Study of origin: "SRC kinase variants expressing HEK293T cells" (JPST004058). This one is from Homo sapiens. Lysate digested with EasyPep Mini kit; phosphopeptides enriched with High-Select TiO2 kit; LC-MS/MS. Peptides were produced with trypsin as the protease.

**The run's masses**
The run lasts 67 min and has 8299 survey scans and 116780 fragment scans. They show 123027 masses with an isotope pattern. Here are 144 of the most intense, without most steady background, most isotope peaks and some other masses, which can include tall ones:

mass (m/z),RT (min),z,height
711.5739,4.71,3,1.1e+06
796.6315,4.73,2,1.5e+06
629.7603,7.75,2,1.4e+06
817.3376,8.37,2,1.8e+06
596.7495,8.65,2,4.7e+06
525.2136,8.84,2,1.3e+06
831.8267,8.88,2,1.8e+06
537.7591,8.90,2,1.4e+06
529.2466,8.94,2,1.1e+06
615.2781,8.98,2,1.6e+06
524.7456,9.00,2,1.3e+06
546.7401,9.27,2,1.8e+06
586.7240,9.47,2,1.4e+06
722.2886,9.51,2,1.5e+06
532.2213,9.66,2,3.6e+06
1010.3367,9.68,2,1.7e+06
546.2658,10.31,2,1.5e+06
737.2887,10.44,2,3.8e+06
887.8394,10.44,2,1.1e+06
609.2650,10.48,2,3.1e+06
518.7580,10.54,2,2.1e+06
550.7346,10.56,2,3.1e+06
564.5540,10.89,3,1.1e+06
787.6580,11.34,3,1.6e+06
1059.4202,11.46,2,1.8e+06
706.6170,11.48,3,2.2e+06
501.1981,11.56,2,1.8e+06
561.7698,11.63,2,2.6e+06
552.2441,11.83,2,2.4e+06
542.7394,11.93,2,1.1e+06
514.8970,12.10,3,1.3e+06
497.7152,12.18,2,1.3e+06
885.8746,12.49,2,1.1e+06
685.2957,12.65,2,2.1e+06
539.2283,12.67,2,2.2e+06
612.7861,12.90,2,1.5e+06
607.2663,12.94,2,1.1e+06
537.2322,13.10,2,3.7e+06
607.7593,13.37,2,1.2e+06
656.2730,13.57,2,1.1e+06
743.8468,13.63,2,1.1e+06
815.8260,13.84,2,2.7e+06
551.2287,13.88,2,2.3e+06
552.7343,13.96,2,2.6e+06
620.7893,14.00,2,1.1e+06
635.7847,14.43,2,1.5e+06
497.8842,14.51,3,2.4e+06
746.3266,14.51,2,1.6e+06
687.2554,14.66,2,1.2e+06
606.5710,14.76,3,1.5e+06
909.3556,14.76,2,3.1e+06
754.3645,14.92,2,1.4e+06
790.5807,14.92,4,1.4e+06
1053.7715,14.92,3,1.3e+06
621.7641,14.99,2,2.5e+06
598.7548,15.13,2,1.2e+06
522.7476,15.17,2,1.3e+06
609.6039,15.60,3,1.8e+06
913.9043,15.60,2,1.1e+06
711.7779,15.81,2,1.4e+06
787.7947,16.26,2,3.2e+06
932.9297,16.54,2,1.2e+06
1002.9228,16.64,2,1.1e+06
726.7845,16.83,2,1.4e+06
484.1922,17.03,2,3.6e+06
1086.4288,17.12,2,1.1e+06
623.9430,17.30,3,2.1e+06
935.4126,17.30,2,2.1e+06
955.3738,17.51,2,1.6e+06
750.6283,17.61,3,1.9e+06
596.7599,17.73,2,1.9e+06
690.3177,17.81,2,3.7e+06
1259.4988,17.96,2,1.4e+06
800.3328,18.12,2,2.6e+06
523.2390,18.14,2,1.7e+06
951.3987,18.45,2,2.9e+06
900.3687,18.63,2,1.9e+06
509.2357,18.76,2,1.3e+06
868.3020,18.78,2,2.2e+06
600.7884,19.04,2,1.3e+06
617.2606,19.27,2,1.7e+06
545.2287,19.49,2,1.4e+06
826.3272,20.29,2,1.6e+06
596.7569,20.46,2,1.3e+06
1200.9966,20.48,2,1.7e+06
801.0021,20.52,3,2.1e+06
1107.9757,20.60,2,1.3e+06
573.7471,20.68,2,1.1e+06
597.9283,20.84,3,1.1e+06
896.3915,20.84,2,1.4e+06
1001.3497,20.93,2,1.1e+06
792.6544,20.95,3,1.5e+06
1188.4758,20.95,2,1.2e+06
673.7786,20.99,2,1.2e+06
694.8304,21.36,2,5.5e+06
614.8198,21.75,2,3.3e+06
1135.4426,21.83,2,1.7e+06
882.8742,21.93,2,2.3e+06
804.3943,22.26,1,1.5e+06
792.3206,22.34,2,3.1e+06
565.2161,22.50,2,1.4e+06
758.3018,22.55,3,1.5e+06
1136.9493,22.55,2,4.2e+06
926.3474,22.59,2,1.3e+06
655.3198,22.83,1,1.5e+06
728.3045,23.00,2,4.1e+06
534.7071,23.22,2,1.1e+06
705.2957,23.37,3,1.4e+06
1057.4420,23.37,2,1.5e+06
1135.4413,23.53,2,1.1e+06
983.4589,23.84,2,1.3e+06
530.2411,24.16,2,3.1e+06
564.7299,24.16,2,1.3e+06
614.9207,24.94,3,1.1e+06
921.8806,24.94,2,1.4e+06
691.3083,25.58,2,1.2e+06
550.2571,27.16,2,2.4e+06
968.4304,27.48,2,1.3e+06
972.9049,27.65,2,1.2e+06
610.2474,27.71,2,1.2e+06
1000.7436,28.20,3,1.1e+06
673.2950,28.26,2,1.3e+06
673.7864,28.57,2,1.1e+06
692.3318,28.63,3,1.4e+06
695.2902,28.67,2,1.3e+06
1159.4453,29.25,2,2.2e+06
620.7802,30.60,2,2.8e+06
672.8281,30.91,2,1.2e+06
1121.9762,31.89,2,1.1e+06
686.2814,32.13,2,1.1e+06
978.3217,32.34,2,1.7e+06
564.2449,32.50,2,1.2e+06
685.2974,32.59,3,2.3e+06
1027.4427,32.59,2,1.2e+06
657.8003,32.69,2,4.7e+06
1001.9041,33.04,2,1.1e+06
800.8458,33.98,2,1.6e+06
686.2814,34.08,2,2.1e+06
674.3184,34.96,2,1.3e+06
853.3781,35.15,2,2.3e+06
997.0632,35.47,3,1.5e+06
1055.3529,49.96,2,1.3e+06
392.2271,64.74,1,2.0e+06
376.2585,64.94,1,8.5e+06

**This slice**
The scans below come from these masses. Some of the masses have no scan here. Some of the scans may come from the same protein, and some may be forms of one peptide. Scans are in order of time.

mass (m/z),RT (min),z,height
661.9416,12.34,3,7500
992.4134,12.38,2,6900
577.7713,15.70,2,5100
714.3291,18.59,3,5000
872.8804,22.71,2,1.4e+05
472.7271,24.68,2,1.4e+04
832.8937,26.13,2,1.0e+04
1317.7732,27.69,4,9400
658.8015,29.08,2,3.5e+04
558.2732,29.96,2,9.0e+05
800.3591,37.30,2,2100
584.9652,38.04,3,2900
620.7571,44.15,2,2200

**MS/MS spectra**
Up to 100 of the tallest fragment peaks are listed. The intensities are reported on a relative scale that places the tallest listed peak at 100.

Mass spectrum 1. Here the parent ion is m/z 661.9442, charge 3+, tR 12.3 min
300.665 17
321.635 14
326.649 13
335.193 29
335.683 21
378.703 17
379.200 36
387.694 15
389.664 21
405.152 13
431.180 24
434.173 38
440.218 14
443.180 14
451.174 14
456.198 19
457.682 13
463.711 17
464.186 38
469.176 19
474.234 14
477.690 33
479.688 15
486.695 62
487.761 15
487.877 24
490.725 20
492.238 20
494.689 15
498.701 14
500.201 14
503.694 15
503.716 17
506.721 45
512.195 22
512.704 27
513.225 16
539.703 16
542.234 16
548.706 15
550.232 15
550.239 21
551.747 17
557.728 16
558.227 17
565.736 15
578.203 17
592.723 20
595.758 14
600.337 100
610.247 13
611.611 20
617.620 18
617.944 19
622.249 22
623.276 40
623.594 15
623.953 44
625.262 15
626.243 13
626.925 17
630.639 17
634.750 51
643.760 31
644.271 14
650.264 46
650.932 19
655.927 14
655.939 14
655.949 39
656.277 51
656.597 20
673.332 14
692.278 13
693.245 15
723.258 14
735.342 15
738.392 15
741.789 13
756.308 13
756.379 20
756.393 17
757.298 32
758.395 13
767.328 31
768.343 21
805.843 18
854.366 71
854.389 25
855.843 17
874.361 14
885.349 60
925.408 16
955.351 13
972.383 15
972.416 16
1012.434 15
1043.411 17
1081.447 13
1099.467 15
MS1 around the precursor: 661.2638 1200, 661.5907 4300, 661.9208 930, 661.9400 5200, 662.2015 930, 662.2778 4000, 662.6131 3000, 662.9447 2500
Assigned peaks: y3 +TSK = 335.193, y6 +PPA = 600.337, y7 +S[Phospho] = 767.328, y8 +S = 854.366, y9 +A = 925.408, y10 +S = 1012.434, y10++ = 506.721, y11 +S = 1099.467, y11++ = 550.239, b7 = 757.298, b8 +Q = 885.349, b8++ = 443.180, b9 +S = 972.383, b9++ = 486.695, b11++ +SA = 565.736, y8-H3PO4 = 756.393, y8-H3PO4++ = 378.703, y11-H2O = 1081.447, b8-H2O++ = 434.173, b9-NH3 = 955.351, b9-H2O++ = 477.690, b13-H3PO4++ = 643.760, b14-H3PO4++ = 692.278, prec-H2O+++ = 655.939
Ranked matches: {"THC[Carbamidomethyl]VGDSQSSASS[Phospho]PPATSK": 0.90, "THC[Carbamidomethyl]VGDSQSSAS[Phospho]SPPATSK": 0.05}
From: Zinc finger protein 335 (ZNF335, Q9H4Z2)

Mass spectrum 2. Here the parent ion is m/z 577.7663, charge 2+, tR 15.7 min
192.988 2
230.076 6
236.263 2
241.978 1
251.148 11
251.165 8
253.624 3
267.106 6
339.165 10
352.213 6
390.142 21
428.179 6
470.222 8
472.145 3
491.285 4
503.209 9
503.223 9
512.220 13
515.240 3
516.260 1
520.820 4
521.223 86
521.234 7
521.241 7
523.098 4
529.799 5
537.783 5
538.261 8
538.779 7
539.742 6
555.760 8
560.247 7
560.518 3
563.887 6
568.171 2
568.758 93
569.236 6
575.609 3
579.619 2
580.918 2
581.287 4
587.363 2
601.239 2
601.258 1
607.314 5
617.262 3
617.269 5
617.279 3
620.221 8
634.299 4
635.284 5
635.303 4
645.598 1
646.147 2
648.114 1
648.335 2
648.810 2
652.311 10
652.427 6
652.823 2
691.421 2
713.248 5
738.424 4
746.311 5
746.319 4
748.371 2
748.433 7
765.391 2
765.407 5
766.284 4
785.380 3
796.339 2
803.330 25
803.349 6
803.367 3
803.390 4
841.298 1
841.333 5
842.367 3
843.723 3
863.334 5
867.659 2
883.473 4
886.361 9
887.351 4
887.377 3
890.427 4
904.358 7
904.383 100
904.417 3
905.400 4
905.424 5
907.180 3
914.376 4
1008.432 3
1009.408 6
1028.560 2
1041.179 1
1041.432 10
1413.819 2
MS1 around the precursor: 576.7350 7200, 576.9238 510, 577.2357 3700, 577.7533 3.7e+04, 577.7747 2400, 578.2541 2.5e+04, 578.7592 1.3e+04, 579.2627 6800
Assigned peaks: y2 +Y[Phospho]K = 390.142, y3 +L = 503.223, y4 +N = 617.269, y5 +E = 746.311, y6 +G = 803.330, y7 +T = 904.383, y8 +H = 1041.432, y8++ = 521.223, b2 +IH = 251.148, b5 +TGE = 538.261, b6 +N = 652.311, b7 +L = 765.391, b8 +Y[Phospho] = 1008.432, y7-H2O = 886.361, y7-NH3 = 887.351, y8-H2O++ = 512.220, b6-H2O = 634.299, b6-NH3 = 635.284, b7-NH3 = 748.371, prec-H2O++ = 568.758
Ranked matches: {"IHTGENLY[Phospho]K": 0.50, "LHTGENLY[Phospho]K": 0.50}
From: Zinc finger protein 267 (ZNF267, Q14586) (or a close relative)

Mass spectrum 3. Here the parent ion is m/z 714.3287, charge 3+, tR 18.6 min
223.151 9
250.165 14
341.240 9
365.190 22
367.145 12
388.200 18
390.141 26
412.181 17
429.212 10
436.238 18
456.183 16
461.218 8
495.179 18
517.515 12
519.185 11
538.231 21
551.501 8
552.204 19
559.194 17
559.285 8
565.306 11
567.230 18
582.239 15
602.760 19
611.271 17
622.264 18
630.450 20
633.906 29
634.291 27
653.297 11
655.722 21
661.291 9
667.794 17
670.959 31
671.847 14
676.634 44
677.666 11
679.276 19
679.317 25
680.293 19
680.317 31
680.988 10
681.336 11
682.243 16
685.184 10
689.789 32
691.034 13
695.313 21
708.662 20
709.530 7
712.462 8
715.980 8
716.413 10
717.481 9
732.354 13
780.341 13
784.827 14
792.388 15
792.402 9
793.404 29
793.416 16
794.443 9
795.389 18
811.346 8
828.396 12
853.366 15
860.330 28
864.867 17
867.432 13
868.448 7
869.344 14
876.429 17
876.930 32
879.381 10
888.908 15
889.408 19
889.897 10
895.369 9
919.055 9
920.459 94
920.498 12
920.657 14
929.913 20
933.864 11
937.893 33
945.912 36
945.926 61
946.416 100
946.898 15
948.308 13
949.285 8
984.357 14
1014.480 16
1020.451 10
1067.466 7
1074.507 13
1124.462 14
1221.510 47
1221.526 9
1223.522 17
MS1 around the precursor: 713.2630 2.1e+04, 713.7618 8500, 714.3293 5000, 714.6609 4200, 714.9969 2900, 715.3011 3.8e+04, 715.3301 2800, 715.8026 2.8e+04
Assigned peaks: y2 +Y[Phospho]K = 390.141, y3 +E = 519.185, y4 +Y = 682.243, y8 = 1124.462, y9 +P = 1221.526, y9++ = 611.271, y13++ = 853.366, y14++ +A = 888.908, y15++ +N = 945.912, y16+++ +H = 676.634, b3 +IHN = 365.190, b4 +A = 436.238, b6 +EN = 679.317, b7 +I = 792.402, b8 +Q = 920.459, b15++ = 876.429, y9-NH3++ = 602.760, y12-NH3++ = 780.341, b15-H2O++ = 867.432, a2 = 223.151, prec-NH3+++ = 708.662, QPGE internal = 412.181, b15++ iso1 = 876.930, y14++ iso1 = 889.408
Ranked matches: {"IHNAENIQPGEQKYEY[Phospho]K": 0.98}
From: Eukaryotic translation initiation factor 4 gamma 1 (EIF4G1, Q04637)

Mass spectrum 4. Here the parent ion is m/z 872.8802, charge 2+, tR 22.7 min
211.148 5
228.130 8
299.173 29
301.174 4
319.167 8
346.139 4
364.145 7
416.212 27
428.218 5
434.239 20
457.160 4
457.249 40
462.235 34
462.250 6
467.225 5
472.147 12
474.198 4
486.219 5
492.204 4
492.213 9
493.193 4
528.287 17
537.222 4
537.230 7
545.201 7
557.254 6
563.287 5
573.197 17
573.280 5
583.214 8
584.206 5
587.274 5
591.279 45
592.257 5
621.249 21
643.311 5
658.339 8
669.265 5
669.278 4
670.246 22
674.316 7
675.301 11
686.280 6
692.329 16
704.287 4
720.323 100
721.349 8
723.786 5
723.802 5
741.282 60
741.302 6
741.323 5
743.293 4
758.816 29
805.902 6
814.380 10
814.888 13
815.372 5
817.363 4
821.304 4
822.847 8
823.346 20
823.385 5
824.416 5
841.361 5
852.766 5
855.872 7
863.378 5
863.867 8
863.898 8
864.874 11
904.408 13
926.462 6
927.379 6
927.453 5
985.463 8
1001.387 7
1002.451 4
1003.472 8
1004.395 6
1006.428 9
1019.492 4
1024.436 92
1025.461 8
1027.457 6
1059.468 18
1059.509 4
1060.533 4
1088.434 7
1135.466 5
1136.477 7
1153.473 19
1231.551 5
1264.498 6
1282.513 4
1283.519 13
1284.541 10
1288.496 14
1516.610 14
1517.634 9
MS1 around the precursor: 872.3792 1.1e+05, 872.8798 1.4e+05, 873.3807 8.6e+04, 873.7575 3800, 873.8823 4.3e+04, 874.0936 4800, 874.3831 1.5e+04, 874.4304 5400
Assigned peaks: y4 = 457.249, y5 +A = 528.287, y9 = 1002.451, y10 +G = 1059.468, y13 +Y[Phospho]TL = 1516.610, y13++ = 758.816, y14++ +E = 823.346, b3 +VEY[Phospho] = 472.147, b4 +T = 573.197, b5 +L = 686.280, b6 +G = 743.293, b8 +EE = 1001.387, b9 +S = 1088.434, b11 +EA = 1288.496, a4 = 545.201, prec-H2O++ = 863.867
Ranked matches: {"VEY[Phospho]TLGEESEAPGQR": 0.99}
From: Eukaryotic translation initiation factor 4 gamma 1 (EIF4G1, Q04637)

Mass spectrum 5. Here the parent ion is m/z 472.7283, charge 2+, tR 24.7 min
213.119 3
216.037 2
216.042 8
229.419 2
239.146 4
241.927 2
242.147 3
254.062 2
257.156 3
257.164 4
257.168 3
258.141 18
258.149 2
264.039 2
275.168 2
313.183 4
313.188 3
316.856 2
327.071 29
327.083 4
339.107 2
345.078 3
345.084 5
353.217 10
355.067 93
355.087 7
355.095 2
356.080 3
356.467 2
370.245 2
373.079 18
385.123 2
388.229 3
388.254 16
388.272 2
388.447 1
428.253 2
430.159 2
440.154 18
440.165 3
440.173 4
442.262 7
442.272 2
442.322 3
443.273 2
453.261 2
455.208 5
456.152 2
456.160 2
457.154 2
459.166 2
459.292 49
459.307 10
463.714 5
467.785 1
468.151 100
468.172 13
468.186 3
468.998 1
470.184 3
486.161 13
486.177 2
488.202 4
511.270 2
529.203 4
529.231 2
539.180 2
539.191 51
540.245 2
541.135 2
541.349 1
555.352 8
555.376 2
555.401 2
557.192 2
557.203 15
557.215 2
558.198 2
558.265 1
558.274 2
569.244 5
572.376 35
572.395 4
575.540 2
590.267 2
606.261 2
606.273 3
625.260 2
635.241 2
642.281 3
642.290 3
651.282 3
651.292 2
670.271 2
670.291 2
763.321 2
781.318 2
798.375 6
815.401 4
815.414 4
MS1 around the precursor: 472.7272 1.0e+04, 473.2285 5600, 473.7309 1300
Assigned peaks: y2 +QK = 275.168, y3 +L = 388.254, y4 +A = 459.292, y5 +L = 572.376, y6 +Y[Phospho] = 815.401, b2 +EY[Phospho] = 373.079, b3 +L = 486.161, b4 +A = 557.203, b5 +L = 670.291, y2-NH3 = 258.141, y3-H2O = 370.245, y4-NH3 = 442.262, y5-NH3 = 555.352, y6-NH3 = 798.375, b2-H2O = 355.067, b3-H2O = 468.151, b4-H2O = 539.191, b6-NH3 = 781.318, a2 = 345.084, a4 = 529.203, a5 = 642.290, prec-H2O++ = 463.714, ALQ internal = 313.188, immonium Y(ph) = 216.042
Ranked matches: {"EY[Phospho]LALQK": 0.99}
From: La-related protein 7 (LARP7, Q4G0J3)

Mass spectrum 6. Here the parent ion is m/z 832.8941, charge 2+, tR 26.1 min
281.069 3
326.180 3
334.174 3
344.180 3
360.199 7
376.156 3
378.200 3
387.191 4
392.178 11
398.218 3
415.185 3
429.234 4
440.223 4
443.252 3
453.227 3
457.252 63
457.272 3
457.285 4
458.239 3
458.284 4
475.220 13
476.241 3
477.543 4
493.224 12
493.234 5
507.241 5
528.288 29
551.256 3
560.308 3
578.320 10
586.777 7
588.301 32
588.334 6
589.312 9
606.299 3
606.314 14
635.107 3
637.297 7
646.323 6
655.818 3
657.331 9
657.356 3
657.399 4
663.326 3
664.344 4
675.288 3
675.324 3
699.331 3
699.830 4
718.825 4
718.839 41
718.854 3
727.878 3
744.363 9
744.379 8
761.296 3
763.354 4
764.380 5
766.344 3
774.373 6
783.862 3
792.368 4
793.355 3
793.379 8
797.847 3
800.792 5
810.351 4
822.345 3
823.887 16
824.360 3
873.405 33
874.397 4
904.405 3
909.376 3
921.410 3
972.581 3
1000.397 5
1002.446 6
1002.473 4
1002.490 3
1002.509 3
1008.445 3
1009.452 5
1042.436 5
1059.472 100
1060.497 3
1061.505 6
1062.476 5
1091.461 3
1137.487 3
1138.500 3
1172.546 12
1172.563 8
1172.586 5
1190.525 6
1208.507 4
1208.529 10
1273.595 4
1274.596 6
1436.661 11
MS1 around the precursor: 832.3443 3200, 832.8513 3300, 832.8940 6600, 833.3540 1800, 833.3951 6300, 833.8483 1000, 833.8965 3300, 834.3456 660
Compared with scan 4, the neutral mass is about 79.97 Da lighter. The peaks in common include that scan's y4, y5, y9 and y10. Moved by the same mass: scan 4's b3 to 392.178, b4 to 493.234, b5 to 606.314, b6 to 663.326, b8 to 921.410.
Assigned peaks: y3 +GQR = 360.199, y4 +P = 457.252, y5 +A = 528.288, y6 +E = 657.331, y7 +S = 744.363, y8 +E = 873.405, y9 +E = 1002.446, y10 +G = 1059.472, y11 +L = 1172.546, y11++ = 586.777, y12 +T = 1273.595, y12++ = 637.297, y13 +Y = 1436.661, y13++ = 718.839, b3 +VEY = 392.178, b4 +T = 493.234, b5 +L = 606.314, b6 +G = 663.326, b7 +E = 792.368, b8 +E = 921.410, b9 +S = 1008.445, b10 +E = 1137.487, b11 +A = 1208.529, y4-NH3 = 440.223, y9-NH3++ = 493.224, y10-NH3 = 1042.436, b4-H2O = 475.220, b5-H2O = 588.301, b7-H2O = 774.373, b11-H2O = 1190.525, a5 = 578.320, a7 = 764.380, prec-H2O++ = 823.887, YTL internal = 378.200, EYTL internal = 507.241, y12 iso1 = 1274.596
Ranked matches: {"VEYTLGEESEAPGQR": 0.99}
From: Eukaryotic translation initiation factor 4 gamma 1 (EIF4G1, Q04637)

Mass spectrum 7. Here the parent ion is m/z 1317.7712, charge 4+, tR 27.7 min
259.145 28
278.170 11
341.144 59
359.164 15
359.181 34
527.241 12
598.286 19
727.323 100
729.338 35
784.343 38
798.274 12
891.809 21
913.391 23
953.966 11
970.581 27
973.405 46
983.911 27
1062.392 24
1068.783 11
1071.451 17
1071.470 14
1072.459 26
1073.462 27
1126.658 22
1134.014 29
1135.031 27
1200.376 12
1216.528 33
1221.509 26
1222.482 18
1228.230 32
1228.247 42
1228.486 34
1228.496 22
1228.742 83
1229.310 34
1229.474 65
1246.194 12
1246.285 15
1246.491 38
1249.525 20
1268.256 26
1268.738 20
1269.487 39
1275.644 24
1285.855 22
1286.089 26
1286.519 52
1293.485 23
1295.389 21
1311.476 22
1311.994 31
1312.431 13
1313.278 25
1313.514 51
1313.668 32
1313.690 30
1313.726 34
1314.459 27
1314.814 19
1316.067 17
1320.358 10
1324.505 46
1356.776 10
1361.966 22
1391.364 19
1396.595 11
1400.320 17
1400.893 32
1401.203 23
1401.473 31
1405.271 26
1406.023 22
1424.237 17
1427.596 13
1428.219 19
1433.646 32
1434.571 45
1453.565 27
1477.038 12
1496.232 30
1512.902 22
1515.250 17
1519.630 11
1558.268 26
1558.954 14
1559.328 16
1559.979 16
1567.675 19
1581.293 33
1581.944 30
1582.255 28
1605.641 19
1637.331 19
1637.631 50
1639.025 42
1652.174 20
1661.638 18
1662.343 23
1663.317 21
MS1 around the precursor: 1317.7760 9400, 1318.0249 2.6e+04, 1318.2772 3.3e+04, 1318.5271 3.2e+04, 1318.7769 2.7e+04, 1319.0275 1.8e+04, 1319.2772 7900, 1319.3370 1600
Assigned peaks: none
Ranked matches: unknown

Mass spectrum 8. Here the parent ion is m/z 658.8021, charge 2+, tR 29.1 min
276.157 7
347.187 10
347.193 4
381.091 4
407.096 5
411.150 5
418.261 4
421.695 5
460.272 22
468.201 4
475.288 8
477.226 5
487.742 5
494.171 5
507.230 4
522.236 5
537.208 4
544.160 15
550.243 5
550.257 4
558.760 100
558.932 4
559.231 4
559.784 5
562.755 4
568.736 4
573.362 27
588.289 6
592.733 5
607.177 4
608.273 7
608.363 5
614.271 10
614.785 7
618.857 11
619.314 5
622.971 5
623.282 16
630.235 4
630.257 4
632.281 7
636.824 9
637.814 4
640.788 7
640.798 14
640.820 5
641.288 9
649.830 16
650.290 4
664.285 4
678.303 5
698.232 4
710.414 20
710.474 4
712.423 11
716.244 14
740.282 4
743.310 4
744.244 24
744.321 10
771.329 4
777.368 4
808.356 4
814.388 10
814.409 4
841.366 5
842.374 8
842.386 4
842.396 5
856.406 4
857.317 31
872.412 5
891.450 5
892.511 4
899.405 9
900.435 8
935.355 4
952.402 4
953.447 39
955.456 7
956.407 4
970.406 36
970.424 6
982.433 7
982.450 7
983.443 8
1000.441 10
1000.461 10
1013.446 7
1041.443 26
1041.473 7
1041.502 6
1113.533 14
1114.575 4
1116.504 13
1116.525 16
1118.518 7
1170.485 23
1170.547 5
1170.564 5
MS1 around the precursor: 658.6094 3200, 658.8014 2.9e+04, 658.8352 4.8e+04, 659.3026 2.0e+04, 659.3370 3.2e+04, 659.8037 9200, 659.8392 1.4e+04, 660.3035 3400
Assigned peaks: y2 +EK = 276.157, y3 +A = 347.193, y4 +L = 460.272, y5 +L = 573.362, y6 +H = 710.414, y7 +Y[Phospho] = 953.447, y7++ = 477.226, y8 +Y = 1116.504, y8++ = 558.760, y9++ +E = 623.282, b4 = 607.177, b5 +H = 744.244, b6 +L = 857.317, b7 +L = 970.406, b8 +A = 1041.443, b9 +E = 1170.485, y8-NH3++ = 550.243, y9-H2O++ = 614.271, b7-H2O = 952.402, a5 = 716.244, a8 = 1013.446, prec-NH3++ = 650.290, YY[Phospho]H internal = 544.160
Ranked matches: {"AEYY[Phospho]HLLAEK": 0.99}
From: Histone acetyltransferase p300 (EP300, Q09472)

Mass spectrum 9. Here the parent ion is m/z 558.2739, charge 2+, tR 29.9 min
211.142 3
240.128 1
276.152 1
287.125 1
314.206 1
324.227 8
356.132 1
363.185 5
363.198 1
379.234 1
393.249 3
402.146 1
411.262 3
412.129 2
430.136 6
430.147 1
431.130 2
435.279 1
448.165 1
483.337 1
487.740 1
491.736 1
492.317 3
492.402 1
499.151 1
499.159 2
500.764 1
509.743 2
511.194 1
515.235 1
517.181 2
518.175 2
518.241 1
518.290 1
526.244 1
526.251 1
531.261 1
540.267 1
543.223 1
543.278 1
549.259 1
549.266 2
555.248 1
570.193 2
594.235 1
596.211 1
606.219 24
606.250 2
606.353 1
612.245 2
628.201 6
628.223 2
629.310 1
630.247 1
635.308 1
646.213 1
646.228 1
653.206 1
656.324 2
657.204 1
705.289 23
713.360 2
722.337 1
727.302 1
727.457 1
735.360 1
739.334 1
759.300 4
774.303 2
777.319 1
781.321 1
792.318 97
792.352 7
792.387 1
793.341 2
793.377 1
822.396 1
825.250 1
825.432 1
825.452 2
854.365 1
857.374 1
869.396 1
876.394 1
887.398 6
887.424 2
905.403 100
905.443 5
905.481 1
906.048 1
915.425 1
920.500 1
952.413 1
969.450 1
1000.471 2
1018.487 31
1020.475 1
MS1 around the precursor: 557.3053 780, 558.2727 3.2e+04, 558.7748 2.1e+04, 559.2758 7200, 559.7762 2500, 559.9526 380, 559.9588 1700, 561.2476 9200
Assigned peaks: none
Ranked matches: no confident match

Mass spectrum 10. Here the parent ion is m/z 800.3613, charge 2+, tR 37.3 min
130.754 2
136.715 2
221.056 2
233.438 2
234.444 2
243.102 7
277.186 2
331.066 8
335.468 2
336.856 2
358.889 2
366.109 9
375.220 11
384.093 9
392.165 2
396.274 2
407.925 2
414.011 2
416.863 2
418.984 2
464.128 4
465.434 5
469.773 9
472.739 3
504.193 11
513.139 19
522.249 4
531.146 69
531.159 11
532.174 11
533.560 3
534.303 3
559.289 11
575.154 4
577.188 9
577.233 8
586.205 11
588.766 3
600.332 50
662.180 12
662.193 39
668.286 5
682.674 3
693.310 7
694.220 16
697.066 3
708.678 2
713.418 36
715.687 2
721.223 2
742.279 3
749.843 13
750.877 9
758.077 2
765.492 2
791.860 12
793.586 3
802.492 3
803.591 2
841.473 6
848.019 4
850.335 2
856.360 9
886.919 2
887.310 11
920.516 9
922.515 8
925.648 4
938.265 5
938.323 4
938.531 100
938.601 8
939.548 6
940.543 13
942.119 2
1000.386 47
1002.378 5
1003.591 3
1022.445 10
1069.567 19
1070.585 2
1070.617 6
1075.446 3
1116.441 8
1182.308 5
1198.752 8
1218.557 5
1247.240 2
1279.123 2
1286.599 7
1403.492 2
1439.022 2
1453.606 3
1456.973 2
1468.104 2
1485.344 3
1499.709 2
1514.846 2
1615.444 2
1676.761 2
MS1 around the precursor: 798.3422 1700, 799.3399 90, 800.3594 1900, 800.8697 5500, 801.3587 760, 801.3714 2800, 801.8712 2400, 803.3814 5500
Assigned peaks: y3 +DLK = 375.220, y5 +PQ = 600.332, y6 +L = 713.418, y7 +Q = 841.473, y8 +P = 938.531, y8++ = 469.773, y9 +M = 1069.567, b2 +Y[Phospho]S = 331.066, b4 +AE = 531.146, b5 +M = 662.193, b7 +PQ = 887.310, b8 +L = 1000.386, b12 = 1453.606, y8-H2O = 920.516, b3-H2O = 384.093, b4-H2O = 513.139, prec-NH3++ = 791.860
Ranked matches: {"Y[Phospho]SAEMPQLPQDLK": 0.99}
From: DNA polymerase alpha catalytic subunit (POLA1, P09884)

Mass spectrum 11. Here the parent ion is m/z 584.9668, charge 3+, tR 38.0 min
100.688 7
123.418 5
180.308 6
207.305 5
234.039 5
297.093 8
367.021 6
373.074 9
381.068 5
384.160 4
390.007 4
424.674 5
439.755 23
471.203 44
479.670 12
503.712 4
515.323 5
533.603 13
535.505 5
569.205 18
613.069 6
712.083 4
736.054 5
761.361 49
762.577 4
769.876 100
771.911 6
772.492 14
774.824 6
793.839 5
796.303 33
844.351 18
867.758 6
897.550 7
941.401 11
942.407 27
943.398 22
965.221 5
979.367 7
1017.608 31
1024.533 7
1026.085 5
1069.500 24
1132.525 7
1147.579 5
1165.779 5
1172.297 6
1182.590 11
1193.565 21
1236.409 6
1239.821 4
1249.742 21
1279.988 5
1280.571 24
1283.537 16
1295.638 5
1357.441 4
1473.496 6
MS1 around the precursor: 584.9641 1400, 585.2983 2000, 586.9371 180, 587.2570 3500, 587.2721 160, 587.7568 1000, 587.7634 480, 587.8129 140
Assigned peaks: y6 = 844.351, y7 +P = 941.401, y7++ = 471.203, y8 +K = 1069.500, y9 +L = 1182.590, y12++ +NEI = 769.876, y12-NH3++ = 761.361, PY[Phospho]ID internal = 569.205
Ranked matches: {"TINEILKPY[Phospho]IDPEK": 0.90}
From: Box C/D snoRNA protein 1 (ZNHIT6, Q9NWK9)

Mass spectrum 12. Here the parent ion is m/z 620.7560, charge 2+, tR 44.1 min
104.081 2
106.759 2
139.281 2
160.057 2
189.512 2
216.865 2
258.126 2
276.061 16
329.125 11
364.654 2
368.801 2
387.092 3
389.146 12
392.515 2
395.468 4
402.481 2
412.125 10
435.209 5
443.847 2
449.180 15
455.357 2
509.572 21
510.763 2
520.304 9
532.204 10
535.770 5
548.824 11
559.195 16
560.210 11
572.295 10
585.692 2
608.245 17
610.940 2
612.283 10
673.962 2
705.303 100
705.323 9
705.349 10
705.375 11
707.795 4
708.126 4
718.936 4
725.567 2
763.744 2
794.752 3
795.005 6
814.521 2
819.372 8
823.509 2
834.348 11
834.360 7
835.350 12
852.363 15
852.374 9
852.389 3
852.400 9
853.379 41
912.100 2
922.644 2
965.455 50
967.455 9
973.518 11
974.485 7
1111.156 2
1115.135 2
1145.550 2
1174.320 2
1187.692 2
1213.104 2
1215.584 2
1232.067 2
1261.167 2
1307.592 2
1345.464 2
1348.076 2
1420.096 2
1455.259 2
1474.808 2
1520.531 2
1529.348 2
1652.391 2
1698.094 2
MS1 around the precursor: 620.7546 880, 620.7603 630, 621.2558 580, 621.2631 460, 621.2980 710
Assigned peaks: y4 = 608.245, y5 +P = 705.303, y6 +F = 852.374, y7 +I = 965.455, b2 +DC[Carbamidomethyl] = 276.061, b3 +I = 389.146, y6-NH3 = 835.350, PY[Phospho]A internal = 412.125, FPY[Phospho]A internal = 559.195
Ranked matches: {"DC[Carbamidomethyl]IFPY[Phospho]AFK": 0.90}
From: DNA polymerase alpha catalytic subunit (POLA1, P09884)

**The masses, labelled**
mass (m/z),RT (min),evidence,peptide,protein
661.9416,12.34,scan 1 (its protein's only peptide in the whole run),THC[Carbamidomethyl]VGDSQSSASS[Phospho]PPATSK (site uncertain),ZNF335 (rests on one peptide)
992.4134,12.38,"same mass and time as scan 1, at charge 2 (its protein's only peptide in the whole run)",THC[Carbamidomethyl]VGDSQSSASS[Phospho]PPATSK (site uncertain),ZNF335 (rests on one peptide)
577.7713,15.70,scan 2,IHTGENLY[Phospho]K (I or L uncertain),ZNF267 (or a close relative)
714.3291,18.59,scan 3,IHNAENIQPGEQKYEY[Phospho]K,EIF4G1
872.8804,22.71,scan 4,VEY[Phospho]TLGEESEAPGQR,EIF4G1
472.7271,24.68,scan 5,EY[Phospho]LALQK,LARP7
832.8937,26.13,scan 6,VEYTLGEESEAPGQR,EIF4G1
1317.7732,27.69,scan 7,unlabelled,-
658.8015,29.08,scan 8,AEYY[Phospho]HLLAEK,EP300
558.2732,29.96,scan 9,unlabelled,-
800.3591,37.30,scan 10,Y[Phospho]SAEMPQLPQDLK,POLA1
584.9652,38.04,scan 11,TINEILKPY[Phospho]IDPEK,ZNHIT6
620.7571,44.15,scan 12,DC[Carbamidomethyl]IFPY[Phospho]AFK,POLA1

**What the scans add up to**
- Scans 3, 4 and 6: 2 peptides of Eukaryotic translation initiation factor 4 gamma 1 (EIF4G1, Q04637). These scans cover residues 581-597 and 1422-1436 of its 1599 residues.
- Scans 10 and 12: 2 peptides of DNA polymerase alpha catalytic subunit (POLA1, P09884). These scans cover residues 457-469 and 591-599 of its 1462 residues.